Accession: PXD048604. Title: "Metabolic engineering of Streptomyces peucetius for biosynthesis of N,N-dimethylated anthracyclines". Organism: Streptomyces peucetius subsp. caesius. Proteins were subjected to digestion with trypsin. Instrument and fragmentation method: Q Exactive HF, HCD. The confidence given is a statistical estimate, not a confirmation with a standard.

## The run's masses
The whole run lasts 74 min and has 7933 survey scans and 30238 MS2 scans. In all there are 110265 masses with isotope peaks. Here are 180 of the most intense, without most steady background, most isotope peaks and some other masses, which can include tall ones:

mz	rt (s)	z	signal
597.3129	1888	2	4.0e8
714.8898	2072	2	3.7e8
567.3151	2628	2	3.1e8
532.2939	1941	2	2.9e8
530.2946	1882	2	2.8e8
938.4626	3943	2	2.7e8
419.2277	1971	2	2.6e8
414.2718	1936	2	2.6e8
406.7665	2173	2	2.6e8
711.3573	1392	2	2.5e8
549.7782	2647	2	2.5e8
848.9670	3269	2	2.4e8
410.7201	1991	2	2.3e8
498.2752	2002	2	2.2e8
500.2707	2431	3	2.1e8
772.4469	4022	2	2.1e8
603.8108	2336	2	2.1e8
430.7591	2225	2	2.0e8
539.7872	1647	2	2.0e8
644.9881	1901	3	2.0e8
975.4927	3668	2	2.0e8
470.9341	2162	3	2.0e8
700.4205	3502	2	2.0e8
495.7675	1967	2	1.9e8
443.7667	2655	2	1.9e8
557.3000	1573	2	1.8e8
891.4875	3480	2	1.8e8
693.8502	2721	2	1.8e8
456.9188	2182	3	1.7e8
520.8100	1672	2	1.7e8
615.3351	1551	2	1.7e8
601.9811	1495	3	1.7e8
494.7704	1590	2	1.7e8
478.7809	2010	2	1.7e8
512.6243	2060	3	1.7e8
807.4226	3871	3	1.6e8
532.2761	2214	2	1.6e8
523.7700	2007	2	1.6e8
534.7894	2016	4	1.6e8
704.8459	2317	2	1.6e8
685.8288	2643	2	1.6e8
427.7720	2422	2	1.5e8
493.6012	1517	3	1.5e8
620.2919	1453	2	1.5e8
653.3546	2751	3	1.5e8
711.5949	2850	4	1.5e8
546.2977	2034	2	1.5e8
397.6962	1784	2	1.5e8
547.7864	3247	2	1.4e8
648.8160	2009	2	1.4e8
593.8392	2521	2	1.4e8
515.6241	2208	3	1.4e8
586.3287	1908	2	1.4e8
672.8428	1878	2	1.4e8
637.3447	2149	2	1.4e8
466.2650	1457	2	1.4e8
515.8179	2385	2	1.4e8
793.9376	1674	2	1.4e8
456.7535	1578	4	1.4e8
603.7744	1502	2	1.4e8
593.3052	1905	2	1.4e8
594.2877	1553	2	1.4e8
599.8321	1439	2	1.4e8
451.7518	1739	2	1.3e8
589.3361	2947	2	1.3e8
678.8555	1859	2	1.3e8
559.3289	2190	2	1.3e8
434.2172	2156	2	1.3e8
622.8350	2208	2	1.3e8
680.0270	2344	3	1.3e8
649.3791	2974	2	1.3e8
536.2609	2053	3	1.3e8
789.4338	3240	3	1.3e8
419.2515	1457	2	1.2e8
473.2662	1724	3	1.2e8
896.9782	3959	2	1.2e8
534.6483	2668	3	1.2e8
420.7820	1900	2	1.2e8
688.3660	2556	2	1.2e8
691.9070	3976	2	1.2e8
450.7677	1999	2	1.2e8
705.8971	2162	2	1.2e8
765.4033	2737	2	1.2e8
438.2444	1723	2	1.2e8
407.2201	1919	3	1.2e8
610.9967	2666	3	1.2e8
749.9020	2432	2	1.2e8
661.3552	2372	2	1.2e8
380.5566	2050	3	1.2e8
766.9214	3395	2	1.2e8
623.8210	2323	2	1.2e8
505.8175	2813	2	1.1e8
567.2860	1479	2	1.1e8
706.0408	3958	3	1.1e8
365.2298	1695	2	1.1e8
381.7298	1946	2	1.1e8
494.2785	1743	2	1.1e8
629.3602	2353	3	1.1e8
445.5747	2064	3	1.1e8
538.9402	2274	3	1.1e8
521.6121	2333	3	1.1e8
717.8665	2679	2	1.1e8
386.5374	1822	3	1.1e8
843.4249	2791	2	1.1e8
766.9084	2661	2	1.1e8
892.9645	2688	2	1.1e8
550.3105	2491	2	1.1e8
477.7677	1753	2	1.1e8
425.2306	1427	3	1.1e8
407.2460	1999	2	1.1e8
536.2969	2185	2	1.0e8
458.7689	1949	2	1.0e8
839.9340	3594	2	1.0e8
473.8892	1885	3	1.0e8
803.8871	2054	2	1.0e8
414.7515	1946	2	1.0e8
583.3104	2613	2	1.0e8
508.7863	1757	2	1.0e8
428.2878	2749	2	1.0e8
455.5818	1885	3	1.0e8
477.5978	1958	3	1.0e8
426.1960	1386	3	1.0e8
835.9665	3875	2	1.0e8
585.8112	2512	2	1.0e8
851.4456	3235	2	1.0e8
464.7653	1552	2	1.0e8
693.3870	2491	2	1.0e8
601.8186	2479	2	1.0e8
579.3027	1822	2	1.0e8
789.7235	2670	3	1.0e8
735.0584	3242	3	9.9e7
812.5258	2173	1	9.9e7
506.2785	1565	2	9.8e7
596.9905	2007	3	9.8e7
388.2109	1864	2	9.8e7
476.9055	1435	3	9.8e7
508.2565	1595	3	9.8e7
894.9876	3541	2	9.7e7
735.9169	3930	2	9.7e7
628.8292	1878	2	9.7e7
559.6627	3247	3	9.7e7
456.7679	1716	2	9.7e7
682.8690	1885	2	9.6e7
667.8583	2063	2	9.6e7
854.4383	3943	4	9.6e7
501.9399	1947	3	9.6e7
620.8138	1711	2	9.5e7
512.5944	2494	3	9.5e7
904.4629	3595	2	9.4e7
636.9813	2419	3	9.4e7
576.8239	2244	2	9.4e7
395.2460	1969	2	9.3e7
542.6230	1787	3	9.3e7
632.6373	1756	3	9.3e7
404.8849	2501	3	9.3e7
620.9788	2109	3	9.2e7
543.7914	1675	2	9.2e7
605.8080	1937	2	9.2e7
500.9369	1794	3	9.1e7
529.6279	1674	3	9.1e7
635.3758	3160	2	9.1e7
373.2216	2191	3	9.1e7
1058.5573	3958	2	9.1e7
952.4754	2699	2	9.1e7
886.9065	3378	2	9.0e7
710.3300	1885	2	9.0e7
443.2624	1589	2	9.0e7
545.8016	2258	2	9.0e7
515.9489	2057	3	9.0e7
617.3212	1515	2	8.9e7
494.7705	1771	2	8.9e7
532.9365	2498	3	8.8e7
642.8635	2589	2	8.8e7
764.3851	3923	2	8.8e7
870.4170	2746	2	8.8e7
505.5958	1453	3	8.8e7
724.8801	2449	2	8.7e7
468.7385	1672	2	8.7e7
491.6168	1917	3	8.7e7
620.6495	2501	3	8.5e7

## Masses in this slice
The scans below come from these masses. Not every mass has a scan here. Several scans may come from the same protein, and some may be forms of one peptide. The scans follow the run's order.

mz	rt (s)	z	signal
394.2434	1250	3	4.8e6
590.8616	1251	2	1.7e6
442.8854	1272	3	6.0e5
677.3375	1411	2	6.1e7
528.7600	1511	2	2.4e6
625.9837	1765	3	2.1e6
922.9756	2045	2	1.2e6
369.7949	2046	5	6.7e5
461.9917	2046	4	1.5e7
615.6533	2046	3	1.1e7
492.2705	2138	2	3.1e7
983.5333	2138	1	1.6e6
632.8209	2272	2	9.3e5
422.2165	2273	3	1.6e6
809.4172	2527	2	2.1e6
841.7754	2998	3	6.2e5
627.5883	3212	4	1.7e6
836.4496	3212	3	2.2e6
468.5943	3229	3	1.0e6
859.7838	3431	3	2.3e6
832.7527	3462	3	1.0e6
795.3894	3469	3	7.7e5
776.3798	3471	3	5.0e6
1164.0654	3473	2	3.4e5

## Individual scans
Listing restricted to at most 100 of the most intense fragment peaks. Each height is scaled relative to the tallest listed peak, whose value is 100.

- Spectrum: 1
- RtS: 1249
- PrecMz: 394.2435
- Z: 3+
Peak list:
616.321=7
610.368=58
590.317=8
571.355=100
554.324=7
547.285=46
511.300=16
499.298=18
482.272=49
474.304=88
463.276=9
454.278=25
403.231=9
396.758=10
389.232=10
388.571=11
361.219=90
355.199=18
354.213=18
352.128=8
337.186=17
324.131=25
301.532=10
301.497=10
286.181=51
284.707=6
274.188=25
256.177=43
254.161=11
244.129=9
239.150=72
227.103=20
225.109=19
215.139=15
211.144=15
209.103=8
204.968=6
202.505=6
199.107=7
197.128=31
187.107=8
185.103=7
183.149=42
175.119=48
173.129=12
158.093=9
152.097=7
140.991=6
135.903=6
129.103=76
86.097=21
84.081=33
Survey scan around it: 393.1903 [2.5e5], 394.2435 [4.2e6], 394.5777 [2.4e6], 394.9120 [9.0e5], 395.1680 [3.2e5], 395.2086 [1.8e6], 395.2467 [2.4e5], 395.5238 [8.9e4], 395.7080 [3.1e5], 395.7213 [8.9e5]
Possible sequences:
1. VRPEKPLSVR, probability 99%
Ions assigned:
84.081: immonium K-NH3
86.097: immonium L/I
158.093: y(1)-NH3
175.119: y(1)
183.149: internal PL-CO
187.107: internal SV
199.107: internal PE-CO
211.144: internal PL
227.103: internal PE
239.150: b(2)-NH3
254.161: internal RP
256.177: b(2)
274.188: y(2)
286.181: y(5) 2+
337.186: internal PEK-H2O
354.213: b(6) 2+
355.199: internal PEK
361.219: y(3)
388.571: p-NH3 3+
454.278: a(4)
463.276: y(8) 2+
474.304: y(4)
482.272: b(4)
511.300: internal RPEK
571.355: y(5)
610.368: b(5)

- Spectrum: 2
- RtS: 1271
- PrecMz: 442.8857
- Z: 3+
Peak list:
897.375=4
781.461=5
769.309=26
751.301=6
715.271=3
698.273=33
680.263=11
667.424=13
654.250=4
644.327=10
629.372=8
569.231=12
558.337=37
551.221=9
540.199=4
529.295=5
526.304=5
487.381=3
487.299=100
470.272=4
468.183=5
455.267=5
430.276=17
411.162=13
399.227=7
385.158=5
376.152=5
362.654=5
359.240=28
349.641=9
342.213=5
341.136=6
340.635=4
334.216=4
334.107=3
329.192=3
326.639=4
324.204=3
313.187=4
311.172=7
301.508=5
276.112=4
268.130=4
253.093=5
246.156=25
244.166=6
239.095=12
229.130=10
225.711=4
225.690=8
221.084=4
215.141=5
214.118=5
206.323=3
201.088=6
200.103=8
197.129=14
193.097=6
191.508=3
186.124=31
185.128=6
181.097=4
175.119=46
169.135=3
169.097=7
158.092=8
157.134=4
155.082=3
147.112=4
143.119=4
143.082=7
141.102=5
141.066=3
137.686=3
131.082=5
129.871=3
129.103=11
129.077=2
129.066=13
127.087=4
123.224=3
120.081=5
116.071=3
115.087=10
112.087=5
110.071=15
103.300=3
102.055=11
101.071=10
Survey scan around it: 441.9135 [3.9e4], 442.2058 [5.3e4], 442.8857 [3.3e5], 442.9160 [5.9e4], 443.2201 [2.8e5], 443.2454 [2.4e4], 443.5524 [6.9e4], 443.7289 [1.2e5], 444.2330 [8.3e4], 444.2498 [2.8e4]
Possible sequences: unidentified

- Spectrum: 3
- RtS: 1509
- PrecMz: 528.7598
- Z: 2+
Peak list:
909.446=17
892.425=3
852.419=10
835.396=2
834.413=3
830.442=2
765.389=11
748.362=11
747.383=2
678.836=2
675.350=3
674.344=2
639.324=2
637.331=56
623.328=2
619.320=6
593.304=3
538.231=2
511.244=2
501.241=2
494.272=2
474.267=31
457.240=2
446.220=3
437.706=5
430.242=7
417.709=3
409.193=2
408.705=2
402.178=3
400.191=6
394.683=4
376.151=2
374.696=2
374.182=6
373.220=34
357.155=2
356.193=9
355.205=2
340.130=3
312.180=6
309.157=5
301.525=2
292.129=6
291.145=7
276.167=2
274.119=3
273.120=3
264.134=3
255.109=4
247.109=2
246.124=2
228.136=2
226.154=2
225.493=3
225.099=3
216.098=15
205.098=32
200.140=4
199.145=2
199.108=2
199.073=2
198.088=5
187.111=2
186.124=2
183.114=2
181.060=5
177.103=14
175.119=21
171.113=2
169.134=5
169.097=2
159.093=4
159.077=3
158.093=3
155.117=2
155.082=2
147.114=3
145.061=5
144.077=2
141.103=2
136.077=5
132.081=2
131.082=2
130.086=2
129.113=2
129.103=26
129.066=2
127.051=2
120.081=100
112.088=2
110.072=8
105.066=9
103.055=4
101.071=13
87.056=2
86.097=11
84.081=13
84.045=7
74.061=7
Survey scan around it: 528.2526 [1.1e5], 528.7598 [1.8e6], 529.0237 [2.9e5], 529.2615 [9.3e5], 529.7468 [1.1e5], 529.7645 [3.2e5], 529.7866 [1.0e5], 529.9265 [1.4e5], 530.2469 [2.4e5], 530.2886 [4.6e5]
Possible sequences:
1. FGSQYTPTR, probability 99%
From: L,D-transpeptidase family protein (OGH68_22745, A0ABY6IAG3)
Ions assigned:
74.061: immonium T
84.045: immonium Q-NH3
101.071: immonium Q
112.088: immonium R-NH3
120.081: immonium F
127.051: internal GS-H2O
129.113: immonium R
136.077: immonium Y
145.061: internal GS
158.093: y(1)-NH3
171.113: internal TP-CO
175.119: y(1)
177.103: a(2)
198.088: internal SQ-H2O
199.108: internal TP
205.098: b(2)
216.098: internal SQ
255.109: internal GSQ-H2O
264.134: a(3)
273.120: internal GSQ
274.119: b(3)-H2O
276.167: y(2)
292.129: b(3)
355.205: y(3)-H2O
356.193: y(3)-NH3
373.220: y(3)
402.178: b(4)-H2O
417.709: y(7)-H2O 2+
446.220: y(8)-H2O 2+
457.240: y(4)-NH3
474.267: y(4)
619.320: y(5)-H2O
637.331: y(5)
747.383: y(6)-H2O
748.362: y(6)-NH3
765.389: y(6)
834.413: y(7)-H2O
835.396: y(7)-NH3
852.419: y(7)
892.425: y(8)-NH3
909.446: y(8)

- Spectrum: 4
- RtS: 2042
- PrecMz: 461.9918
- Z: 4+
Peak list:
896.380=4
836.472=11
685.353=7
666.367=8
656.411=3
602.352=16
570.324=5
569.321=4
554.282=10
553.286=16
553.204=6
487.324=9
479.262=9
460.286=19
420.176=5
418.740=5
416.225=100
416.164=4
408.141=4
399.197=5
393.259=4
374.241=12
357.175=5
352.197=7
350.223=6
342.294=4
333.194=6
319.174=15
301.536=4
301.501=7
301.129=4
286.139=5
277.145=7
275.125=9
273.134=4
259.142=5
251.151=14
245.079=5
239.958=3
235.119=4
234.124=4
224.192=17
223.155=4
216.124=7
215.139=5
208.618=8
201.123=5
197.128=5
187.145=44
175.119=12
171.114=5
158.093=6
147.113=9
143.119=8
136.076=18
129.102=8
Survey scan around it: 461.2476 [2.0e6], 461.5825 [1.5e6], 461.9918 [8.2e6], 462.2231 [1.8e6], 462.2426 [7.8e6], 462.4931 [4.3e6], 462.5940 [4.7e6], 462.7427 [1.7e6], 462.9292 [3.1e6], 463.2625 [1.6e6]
Possible sequences:
1. TLHHYDEIGLLHPSGR, probability 99%
Ions assigned:
136.076: immonium Y
143.119: internal IG-CO
158.093: y(1)-NH3
171.114: internal IG
175.119: y(1)
187.145: a(2)
197.128: b(2)-H2O
208.618: y(4) 2+
215.139: b(2)
223.155: internal LH-CO
235.119: internal HP
245.079: internal DE
251.151: internal LH
273.134: internal HY-CO
275.125: internal HH
277.145: y(5) 2+
301.129: internal HY
319.174: y(3)
352.197: b(3)
399.197: y(4)-NH3
408.141: internal YDE
416.225: y(4)
418.740: y(8) 2+
553.286: y(5)
666.367: y(6)
836.472: y(8)
896.380: b(7)

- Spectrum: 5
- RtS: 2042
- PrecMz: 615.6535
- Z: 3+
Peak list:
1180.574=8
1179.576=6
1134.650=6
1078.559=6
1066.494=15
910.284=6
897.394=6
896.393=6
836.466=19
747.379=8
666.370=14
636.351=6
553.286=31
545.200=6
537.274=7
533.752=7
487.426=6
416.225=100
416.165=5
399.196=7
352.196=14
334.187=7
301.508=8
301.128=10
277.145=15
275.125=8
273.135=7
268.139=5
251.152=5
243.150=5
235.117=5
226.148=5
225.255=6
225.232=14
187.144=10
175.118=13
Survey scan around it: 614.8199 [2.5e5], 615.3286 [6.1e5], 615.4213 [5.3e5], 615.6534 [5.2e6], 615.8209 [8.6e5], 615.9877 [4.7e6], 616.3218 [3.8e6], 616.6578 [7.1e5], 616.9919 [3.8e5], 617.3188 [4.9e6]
Same neutral mass as scan 4, in a different charge state and at about the same time. Shared peaks include that scan's b(3), b(7), y(1), y(4), y(5), y(5) 2+, y(6) and y(8).
Possible sequences:
1. TLHHYDEIGLLHPSGR, probability 99%
Ions assigned:
175.118: y(1)
187.144: a(2)
235.117: internal HP
251.152: internal LH
268.139: y(5)-H2O 2+
273.135: internal HY-CO
275.125: internal HH
277.145: y(5) 2+
301.128: internal HY
334.187: b(3)-H2O
352.196: b(3)
399.196: y(4)-NH3
416.225: y(4)
533.752: b(9) 2+
545.200: internal HYDE
553.286: y(5)
666.370: y(6)
747.379: y(13) 2+
836.466: y(8)
896.393: b(7)
897.394: b(7) isotope
1066.494: b(9)
1179.576: b(10)
1180.574: b(10) isotope

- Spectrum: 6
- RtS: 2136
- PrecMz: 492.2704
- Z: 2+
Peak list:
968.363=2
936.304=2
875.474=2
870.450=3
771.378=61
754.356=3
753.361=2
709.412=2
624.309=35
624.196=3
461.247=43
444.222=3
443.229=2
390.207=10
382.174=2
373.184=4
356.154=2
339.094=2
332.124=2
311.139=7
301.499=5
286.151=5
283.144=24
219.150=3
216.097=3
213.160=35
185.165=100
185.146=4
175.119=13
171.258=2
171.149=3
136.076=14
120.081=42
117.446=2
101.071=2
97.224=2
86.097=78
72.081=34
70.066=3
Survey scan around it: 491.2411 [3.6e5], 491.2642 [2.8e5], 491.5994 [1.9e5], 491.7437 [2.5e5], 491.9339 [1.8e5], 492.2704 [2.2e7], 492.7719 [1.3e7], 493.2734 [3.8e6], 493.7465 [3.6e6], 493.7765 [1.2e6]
Possible sequences:
1. LVFYASQR, probability 99%
Ions assigned:
72.081: immonium V
86.097: immonium L/I
101.071: immonium Q
120.081: immonium F
136.076: immonium Y
175.119: y(1)
185.165: a(2)
213.160: b(2)
216.097: internal SQ
283.144: internal FY-CO
286.151: y(2)-NH3
311.139: internal FY
373.184: y(3)-NH3
382.174: internal FYA
390.207: y(3)
444.222: y(4)-NH3
461.247: y(4)
624.309: y(5)
753.361: y(6)-H2O
754.356: y(6)-NH3
771.378: y(6)
870.450: y(7)

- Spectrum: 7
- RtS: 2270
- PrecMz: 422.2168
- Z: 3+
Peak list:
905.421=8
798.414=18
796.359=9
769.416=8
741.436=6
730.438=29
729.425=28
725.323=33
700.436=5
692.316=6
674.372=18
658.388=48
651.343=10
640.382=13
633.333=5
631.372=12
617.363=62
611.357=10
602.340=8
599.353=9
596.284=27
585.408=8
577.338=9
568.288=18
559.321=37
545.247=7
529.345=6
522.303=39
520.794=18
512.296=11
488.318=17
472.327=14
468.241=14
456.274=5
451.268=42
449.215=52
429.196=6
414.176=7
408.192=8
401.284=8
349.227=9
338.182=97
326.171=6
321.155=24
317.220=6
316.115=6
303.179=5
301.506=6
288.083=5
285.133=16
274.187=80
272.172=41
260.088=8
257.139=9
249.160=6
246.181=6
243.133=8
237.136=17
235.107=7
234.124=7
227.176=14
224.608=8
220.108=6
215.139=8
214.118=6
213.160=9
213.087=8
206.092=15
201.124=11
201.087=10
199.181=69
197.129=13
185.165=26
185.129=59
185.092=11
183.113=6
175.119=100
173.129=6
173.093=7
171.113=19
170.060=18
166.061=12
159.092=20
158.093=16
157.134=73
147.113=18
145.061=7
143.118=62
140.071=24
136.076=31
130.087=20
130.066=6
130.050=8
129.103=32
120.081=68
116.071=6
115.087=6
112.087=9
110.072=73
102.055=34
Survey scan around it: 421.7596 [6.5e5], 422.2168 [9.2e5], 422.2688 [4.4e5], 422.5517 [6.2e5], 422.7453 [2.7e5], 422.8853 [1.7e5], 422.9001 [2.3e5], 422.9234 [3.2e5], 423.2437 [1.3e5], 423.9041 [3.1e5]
Possible sequences:
1. ETVHFEAIYR, probability 99%
Ions assigned:
102.055: a(1)
110.072: immonium H
112.087: immonium R-NH3
120.081: immonium F
136.076: immonium Y
158.093: y(1)-NH3
175.119: y(1)
213.087: b(2)-H2O
321.155: y(2)-NH3
338.182: y(2)
414.176: internal HFE
449.215: b(4)-H2O
451.268: y(3)
468.241: y(7) 2+
522.303: y(4)
596.284: b(5)-H2O
633.333: y(5)-H2O
651.343: y(5)
725.323: b(6)-H2O
796.359: b(7)-H2O
798.414: y(6)

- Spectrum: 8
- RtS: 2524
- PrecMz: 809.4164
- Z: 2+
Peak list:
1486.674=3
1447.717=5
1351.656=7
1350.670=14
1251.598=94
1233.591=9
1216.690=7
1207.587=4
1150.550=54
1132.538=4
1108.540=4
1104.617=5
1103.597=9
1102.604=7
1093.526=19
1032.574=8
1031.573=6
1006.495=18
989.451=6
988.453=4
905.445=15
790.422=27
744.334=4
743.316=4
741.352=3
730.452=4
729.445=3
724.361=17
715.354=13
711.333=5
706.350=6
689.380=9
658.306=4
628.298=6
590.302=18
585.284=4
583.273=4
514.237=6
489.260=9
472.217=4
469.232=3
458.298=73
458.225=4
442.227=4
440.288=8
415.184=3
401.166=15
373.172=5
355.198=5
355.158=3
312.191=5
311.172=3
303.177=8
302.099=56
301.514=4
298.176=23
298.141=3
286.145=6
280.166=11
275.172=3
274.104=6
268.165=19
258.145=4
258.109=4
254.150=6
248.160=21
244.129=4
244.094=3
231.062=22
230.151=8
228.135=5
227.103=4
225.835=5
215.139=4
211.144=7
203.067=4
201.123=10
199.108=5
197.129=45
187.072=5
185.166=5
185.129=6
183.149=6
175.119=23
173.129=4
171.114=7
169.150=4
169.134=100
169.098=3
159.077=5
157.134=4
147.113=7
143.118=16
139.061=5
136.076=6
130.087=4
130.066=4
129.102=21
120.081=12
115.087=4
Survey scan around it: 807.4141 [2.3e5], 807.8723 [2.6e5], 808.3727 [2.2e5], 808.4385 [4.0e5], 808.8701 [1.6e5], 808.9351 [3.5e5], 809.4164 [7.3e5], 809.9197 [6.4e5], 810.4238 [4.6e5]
Possible sequences:
1. GLPVTGSTDTVTWQR, probability 99%
From: L,D-transpeptidase family protein (OGH68_22745, A0ABY6IAG3)
Ions assigned:
143.118: a(2)
171.114: b(2)
175.119: y(1)
258.145: internal VTG
268.165: b(3)
280.166: internal PVT-H2O
298.176: internal PVT
303.177: y(2)
355.198: internal PVTG
442.227: internal PVTGS
489.260: y(3)
590.302: y(4)
689.380: y(5)
715.354: y(13)-H2O 2+
724.361: y(13) 2+
790.422: y(6)
905.445: y(7)
1006.495: y(8)
1093.526: y(9)
1132.538: y(10)-H2O
1150.550: y(10)
1233.591: y(11)-H2O
1251.598: y(11)
1350.670: y(12)
1447.717: y(13)
Likely also present: DDAVLASNTSAIPITK (2+, m/z 808.43): y(1) 147.113, b(2) 231.062, y(2) 248.160, b(3) 302.099, b(4) 401.166, y(4) 458.298, y(10) 1031.573, y(11) 1102.604

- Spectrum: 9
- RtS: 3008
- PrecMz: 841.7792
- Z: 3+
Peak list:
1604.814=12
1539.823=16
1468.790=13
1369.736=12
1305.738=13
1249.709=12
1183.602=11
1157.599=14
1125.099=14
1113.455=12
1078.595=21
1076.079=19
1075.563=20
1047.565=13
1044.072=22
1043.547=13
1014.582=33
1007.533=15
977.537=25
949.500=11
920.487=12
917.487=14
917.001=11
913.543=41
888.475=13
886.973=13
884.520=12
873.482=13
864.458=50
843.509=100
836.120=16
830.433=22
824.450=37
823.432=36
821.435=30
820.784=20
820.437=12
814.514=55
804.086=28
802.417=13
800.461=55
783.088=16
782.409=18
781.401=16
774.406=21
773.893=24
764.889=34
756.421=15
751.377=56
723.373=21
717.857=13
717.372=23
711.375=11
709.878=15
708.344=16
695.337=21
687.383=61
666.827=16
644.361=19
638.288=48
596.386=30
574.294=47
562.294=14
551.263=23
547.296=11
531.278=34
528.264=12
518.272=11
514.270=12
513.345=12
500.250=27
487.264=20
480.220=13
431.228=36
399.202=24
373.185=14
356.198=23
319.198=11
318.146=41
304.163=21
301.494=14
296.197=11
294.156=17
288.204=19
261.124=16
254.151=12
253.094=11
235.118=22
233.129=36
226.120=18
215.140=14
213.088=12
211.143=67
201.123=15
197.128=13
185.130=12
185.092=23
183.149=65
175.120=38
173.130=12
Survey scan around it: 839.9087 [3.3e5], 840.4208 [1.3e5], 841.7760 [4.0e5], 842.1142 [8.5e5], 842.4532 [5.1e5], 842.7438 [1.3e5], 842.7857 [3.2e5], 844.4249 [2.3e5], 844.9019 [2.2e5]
Possible sequences:
1. LPYGPVGHVAYGPHTLLLSATM(+15.99)GR, probability 99%
Ions assigned:
175.120: y(1)
183.149: a(2)
211.143: b(2)
254.151: internal GPV
294.156: internal VGH
318.146: internal PYG
356.198: b(3)-H2O
431.228: b(4)
480.220: y(4)
487.264: b(10)-H2O 2+
531.278: y(10)-NH3 2+
551.263: y(5)
574.294: y(6)-CH4SO
638.288: y(6)
717.372: y(21) 3+
723.373: b(14) 2+
751.377: y(7)
764.889: b(15)-H2O 2+
773.893: b(15) 2+
800.461: y(8)-CH4SO
802.417: y(15) 2+
804.086: y(23) 3+
821.435: b(8)
830.433: b(16) 2+
864.458: y(8)
886.973: b(17) 2+
913.543: y(9)-CH4SO
920.487: b(9)
977.537: y(9)
1075.563: y(21) 2+
1078.595: y(10)
1369.736: y(13)
1468.790: y(14)-CH4SO
1539.823: y(15)-CH4SO

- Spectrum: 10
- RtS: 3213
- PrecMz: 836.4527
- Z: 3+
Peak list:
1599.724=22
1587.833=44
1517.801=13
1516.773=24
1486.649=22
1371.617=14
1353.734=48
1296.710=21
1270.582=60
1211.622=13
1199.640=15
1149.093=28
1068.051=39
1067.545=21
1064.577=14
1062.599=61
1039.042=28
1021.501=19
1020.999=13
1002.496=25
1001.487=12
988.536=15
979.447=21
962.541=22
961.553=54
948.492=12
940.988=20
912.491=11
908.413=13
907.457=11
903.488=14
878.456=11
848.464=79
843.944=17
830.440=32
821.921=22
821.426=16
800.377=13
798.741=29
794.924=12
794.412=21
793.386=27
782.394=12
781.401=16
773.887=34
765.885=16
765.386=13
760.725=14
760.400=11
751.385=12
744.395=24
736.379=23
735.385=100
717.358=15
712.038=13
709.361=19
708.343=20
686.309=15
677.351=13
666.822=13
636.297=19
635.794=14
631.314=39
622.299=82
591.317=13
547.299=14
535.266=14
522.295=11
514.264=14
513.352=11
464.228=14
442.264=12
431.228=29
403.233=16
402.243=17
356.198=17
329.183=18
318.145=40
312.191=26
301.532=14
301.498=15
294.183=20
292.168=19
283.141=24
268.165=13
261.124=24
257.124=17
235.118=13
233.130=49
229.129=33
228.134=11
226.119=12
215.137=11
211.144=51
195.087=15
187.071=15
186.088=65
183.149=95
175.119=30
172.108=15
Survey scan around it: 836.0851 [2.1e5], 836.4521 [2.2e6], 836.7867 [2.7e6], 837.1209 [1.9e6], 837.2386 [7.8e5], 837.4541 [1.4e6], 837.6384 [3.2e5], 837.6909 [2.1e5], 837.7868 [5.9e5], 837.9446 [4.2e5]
Compared with scan 9, the neutral mass is about 15.98 Da lighter. Recurring here: that scan's b(2), b(4), b(8), b(15) 2+, b(16) 2+ and y(1). Moved by the same mass: that scan's y(4) to 464.228, y(6) to 622.299, y(7) to 735.385, y(8) to 848.464, y(9) to 961.553.
Possible sequences:
1. LPYGPVGHVAYGPHTLLLSATMGR, probability 90%
Ions assigned:
175.119: y(1)
183.149: a(2)
195.087: internal GH
211.144: b(2)
215.137: internal TL
233.130: internal PY-CO
235.118: internal PH
261.124: internal PY
318.145: internal PYG
356.198: b(3)-H2O
403.233: a(4)
431.228: b(4)
464.228: y(4)
514.264: internal PYGPV
535.266: y(5)
591.317: y(11)-H2O 2+
622.299: y(6)
717.358: y(7)-H2O
735.385: y(7)
773.887: b(15) 2+
794.412: y(15) 2+
821.426: b(8)
830.440: b(16) 2+
843.944: y(16) 2+
848.464: y(8)
903.488: y(17)-H2O 2+
912.491: y(17) 2+
940.988: y(18) 2+
961.553: y(9)
1039.042: y(20) 2+
1062.599: y(10)
1067.545: y(21) 2+
1068.051: y(21) 2+ isotope
1149.093: y(22) 2+
1199.640: y(11)
1211.622: b(12)
1296.710: y(12)
1353.734: y(13)
1516.773: y(14)
1587.833: y(15)

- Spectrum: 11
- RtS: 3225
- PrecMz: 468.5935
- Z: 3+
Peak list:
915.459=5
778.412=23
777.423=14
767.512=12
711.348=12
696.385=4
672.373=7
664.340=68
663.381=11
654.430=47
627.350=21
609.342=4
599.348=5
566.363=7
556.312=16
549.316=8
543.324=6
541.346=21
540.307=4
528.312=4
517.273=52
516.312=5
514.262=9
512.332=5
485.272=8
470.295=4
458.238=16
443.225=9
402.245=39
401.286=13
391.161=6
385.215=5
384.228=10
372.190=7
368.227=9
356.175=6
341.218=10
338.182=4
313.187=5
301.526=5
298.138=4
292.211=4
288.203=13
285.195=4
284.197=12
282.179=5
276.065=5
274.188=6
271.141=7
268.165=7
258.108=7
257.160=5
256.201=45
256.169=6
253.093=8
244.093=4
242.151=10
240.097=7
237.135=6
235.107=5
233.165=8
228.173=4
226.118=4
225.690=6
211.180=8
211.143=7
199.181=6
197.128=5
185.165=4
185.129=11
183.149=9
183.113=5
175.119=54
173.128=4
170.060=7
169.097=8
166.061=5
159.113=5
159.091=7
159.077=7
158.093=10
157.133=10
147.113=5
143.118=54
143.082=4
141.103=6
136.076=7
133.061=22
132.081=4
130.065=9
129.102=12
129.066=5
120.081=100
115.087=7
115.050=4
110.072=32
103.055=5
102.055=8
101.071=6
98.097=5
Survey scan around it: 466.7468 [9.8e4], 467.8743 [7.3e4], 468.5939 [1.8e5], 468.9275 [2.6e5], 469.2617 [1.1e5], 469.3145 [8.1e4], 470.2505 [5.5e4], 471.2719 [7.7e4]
Possible sequences:
1. DKGAIAALFDQVR, probability 99%
From: L,D-transpeptidase family protein (OGH68_22745, A0ABY6IAG3)
Ions assigned:
101.071: immonium Q
120.081: immonium F
158.093: y(1)-NH3
175.119: y(1)
226.118: b(2)-H2O
242.151: internal GAI
257.160: y(2)-NH3
274.188: y(2)
313.187: internal GAIA
372.190: b(4)
385.215: y(3)-NH3
391.161: internal FDQ
402.245: y(3)
485.272: b(5)
517.273: y(4)
528.312: a(6)
556.312: b(6)
599.348: a(7)
609.342: b(7)-H2O
627.350: b(7)
664.340: y(5)
777.423: y(6)

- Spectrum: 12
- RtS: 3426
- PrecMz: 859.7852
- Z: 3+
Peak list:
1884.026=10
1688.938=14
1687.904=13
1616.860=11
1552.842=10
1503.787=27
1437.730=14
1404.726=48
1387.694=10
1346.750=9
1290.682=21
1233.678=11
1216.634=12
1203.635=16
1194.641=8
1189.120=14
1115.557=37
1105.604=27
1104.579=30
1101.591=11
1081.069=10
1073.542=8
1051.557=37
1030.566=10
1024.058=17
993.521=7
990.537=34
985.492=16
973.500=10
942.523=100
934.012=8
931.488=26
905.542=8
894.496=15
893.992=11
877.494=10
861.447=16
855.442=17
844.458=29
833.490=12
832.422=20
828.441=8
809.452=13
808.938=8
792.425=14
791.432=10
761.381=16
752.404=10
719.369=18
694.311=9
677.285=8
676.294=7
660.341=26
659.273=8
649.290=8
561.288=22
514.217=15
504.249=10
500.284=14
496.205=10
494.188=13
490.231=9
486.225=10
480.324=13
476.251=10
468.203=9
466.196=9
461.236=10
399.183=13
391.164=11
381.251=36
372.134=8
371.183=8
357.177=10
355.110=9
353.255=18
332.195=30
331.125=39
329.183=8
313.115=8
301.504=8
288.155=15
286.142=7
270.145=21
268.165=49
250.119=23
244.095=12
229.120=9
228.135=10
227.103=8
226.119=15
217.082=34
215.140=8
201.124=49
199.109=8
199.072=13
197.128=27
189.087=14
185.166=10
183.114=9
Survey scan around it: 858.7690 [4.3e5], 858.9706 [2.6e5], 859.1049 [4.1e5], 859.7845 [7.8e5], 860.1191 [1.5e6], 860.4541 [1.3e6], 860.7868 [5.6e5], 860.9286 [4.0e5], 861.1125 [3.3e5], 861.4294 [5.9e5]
Possible sequences:
1. SLSENYPVALVNSVNPYRIEGQK, probability 99%
Ions assigned:
183.114: b(2)-H2O
201.124: b(2)
268.165: internal PVA
270.145: b(3)-H2O
288.155: b(3)
313.115: internal SEN-H2O
331.125: internal SEN
332.195: y(3)
381.251: internal PVAL
399.183: b(4)-H2O
461.236: y(4)
494.188: internal SENY
514.217: b(5)-NH3
676.294: b(6)-H2O
677.285: b(6)-NH3
694.311: b(6)
752.404: y(13) 2+
808.938: y(14) 2+
844.458: y(15) 2+
893.992: y(16) 2+
894.496: y(16) 2+ isotope
934.012: y(17)-NH3 2+
942.523: y(17) 2+
973.500: y(8)-NH3
990.537: y(8)
993.521: b(18)-H2O 2+
1024.058: y(18) 2+
1081.069: y(19) 2+
1104.579: y(9)
1189.120: y(21) 2+
1203.635: y(10)
1290.682: y(11)
1387.694: y(12)-NH3
1404.726: y(12)
1503.787: y(13)
1616.860: y(14)
1687.904: y(15)
1884.026: y(17)

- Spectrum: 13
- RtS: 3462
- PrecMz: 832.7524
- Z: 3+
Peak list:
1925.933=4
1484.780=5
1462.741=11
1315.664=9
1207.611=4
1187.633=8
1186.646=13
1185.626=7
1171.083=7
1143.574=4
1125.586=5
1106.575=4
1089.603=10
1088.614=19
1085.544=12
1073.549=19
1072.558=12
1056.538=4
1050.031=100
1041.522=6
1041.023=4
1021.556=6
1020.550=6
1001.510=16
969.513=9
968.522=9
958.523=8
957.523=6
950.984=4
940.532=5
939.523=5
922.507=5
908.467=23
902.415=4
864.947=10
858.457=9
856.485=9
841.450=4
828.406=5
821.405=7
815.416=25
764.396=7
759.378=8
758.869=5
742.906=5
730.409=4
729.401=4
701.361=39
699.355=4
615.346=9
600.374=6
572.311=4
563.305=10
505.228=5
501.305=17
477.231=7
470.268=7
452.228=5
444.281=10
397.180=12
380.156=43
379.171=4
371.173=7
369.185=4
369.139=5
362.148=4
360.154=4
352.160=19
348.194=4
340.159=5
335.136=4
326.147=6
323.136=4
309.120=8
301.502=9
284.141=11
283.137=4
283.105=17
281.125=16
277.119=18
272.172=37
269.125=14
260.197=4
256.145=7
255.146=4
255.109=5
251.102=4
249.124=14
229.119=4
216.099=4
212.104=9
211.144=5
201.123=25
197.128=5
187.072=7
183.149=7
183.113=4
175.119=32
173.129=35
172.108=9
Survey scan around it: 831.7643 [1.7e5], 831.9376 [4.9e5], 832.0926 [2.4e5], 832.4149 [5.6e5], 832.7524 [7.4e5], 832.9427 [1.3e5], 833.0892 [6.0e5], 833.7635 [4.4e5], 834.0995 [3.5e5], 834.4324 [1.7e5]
Possible sequences:
1. GPGNAPWSVIDFEGEPARPLTER as its M+1 isotope, probability 99%
Ions assigned:
175.119: y(1)
212.104: b(3)
269.125: internal PGN
309.120: b(4)-NH3
326.147: b(4)
340.159: internal PGNA
369.185: a(5)
371.173: internal PWS
379.171: b(5)-H2O
380.156: b(5)-NH3
397.180: b(5)
470.268: y(8) 2+
505.228: internal IDFE
563.305: y(10) 2+
615.346: y(5)
701.361: y(12) 2+
758.869: y(13) 2+
759.378: y(13) 2+ isotope
815.416: y(14) 2+
864.947: y(15) 2+
908.467: y(16) 2+
922.507: y(8)-NH3
939.523: y(8)
940.532: y(8) isotope
1001.510: y(17) 2+
1041.023: y(18)-H2O 2+
1041.522: y(18)-NH3 2+
1050.031: y(18) 2+
1085.544: y(19) 2+
1125.586: y(10)
1171.083: y(21) 2+

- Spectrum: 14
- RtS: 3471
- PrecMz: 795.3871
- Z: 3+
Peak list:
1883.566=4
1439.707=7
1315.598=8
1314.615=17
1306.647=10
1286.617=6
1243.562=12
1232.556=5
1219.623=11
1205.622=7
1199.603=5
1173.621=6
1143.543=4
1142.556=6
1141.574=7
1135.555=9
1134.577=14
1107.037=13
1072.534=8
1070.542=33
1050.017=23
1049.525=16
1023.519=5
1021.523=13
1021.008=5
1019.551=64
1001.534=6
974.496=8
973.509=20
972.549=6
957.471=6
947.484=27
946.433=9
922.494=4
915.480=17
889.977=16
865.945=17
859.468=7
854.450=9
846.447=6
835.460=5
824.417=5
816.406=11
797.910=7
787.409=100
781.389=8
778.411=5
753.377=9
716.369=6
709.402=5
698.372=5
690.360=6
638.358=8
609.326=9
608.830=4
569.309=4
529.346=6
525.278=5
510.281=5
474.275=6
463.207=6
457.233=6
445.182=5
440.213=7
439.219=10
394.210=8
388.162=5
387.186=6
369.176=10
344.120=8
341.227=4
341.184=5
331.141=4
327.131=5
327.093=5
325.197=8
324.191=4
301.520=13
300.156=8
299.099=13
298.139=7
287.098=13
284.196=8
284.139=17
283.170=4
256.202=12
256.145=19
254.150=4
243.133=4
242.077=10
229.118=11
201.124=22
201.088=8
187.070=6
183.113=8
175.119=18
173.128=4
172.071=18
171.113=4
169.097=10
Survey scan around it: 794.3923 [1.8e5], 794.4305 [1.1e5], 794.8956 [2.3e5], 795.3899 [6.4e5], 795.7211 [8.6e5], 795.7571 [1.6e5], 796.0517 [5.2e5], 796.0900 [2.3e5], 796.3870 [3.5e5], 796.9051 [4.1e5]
Possible sequences:
1. (+57.02)-GGDGFDALRPAEAPWPARPFEA, probability 85%
2. other, probability 15%
Ions assigned:
172.071: b(2)
201.088: y(2)-H2O
287.098: b(3)
298.139: internal PAE
300.156: internal DAL
325.197: internal RPA
341.227: internal ALR
344.120: b(4)
369.176: internal PAEA
394.210: y(7) 2+
690.360: y(6)
787.409: y(7)
797.910: y(14) 2+
854.450: y(15) 2+
889.977: y(16) 2+
946.433: b(9)
947.484: y(17) 2+
1021.008: y(18) 2+
1049.525: y(19) 2+
1070.542: y(9)
1107.037: y(20) 2+
1135.555: y(21) 2+
1141.574: y(10)
1243.562: b(12)
1286.617: a(13)
1314.615: b(13)

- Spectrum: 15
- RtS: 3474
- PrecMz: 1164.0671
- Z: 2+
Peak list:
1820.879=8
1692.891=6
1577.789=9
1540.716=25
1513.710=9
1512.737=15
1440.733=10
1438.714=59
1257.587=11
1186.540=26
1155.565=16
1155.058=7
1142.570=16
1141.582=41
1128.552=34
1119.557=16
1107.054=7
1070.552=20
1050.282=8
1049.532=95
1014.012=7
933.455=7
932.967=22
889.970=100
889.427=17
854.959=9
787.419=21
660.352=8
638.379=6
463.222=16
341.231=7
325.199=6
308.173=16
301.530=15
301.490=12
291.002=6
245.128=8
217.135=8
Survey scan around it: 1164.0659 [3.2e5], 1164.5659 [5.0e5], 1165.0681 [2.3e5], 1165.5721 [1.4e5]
Relative to scan 14, this peptide measures about 57.02 Da lighter. The peaks in common include scan 14's y(7), y(9), y(10), y(16) 2+, y(19) 2+ and y(20) 2+. Shifted by that mass: scan 14's b(9) to 889.427, b(12) to 1186.540, b(13) to 1257.587.
Possible sequences:
1. GGDGFDALRPAEAPWPARPFEA, probability 90%
Ions assigned:
217.135: internal PF-CO
245.128: internal PF
325.199: internal RPA
341.231: internal ALR
463.222: y(4)
787.419: y(7)
889.427: b(9)
889.970: y(16) 2+
932.967: b(18) 2+
1049.532: y(19) 2+
1070.552: y(9)
1107.054: y(20) 2+
1119.557: b(21) 2+
1141.582: y(10)
1155.058: p-H2O 2+
1155.565: p-NH3 2+
1186.540: b(12)
1257.587: b(13)
1438.714: y(13)
1512.737: a(15)
1540.716: b(15)
1577.789: y(14)-NH3

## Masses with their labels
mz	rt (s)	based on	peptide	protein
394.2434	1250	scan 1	VRPEKPLSVR	-
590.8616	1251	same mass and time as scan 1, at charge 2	VRPEKPLSVR	-
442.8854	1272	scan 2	unknown	-
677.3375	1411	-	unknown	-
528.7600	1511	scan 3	FGSQYTPTR	L,D-transpeptidase family protein (A0ABY6IAG3)
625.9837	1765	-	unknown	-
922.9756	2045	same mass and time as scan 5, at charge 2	TLHHYDEIGLLHPSGR	-
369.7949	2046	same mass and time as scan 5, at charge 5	TLHHYDEIGLLHPSGR	-
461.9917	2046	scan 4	TLHHYDEIGLLHPSGR	-
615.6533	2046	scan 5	TLHHYDEIGLLHPSGR	-
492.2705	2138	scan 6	LVFYASQR	-
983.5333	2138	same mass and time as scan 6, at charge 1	LVFYASQR	-
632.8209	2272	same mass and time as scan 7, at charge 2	ETVHFEAIYR	-
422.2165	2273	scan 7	ETVHFEAIYR	-
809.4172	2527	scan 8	GLPVTGSTDTVTWQR	L,D-transpeptidase family protein (A0ABY6IAG3)
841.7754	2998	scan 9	LPYGPVGHVAYGPHTLLLSATM(+15.99)GR	-
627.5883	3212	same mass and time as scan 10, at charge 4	LPYGPVGHVAYGPHTLLLSATMGR	-
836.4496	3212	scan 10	LPYGPVGHVAYGPHTLLLSATMGR	-
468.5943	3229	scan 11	DKGAIAALFDQVR	L,D-transpeptidase family protein (A0ABY6IAG3)
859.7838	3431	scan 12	SLSENYPVALVNSVNPYRIEGQK	-
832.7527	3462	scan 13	GPGNAPWSVIDFEGEPARPLTER as its M+1 isotope	-
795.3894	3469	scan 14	(+57.02)-GGDGFDALRPAEAPWPARPFEA	-
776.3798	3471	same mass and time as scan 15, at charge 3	GGDGFDALRPAEAPWPARPFEA	-
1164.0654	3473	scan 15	GGDGFDALRPAEAPWPARPFEA	-

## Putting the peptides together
- Scans 3, 8 and 11: 3 peptides of L,D-transpeptidase family protein (OGH68_22745, A0ABY6IAG3). These scans cover residues 127-141, 201-209 and 266-278 of its 287 residues.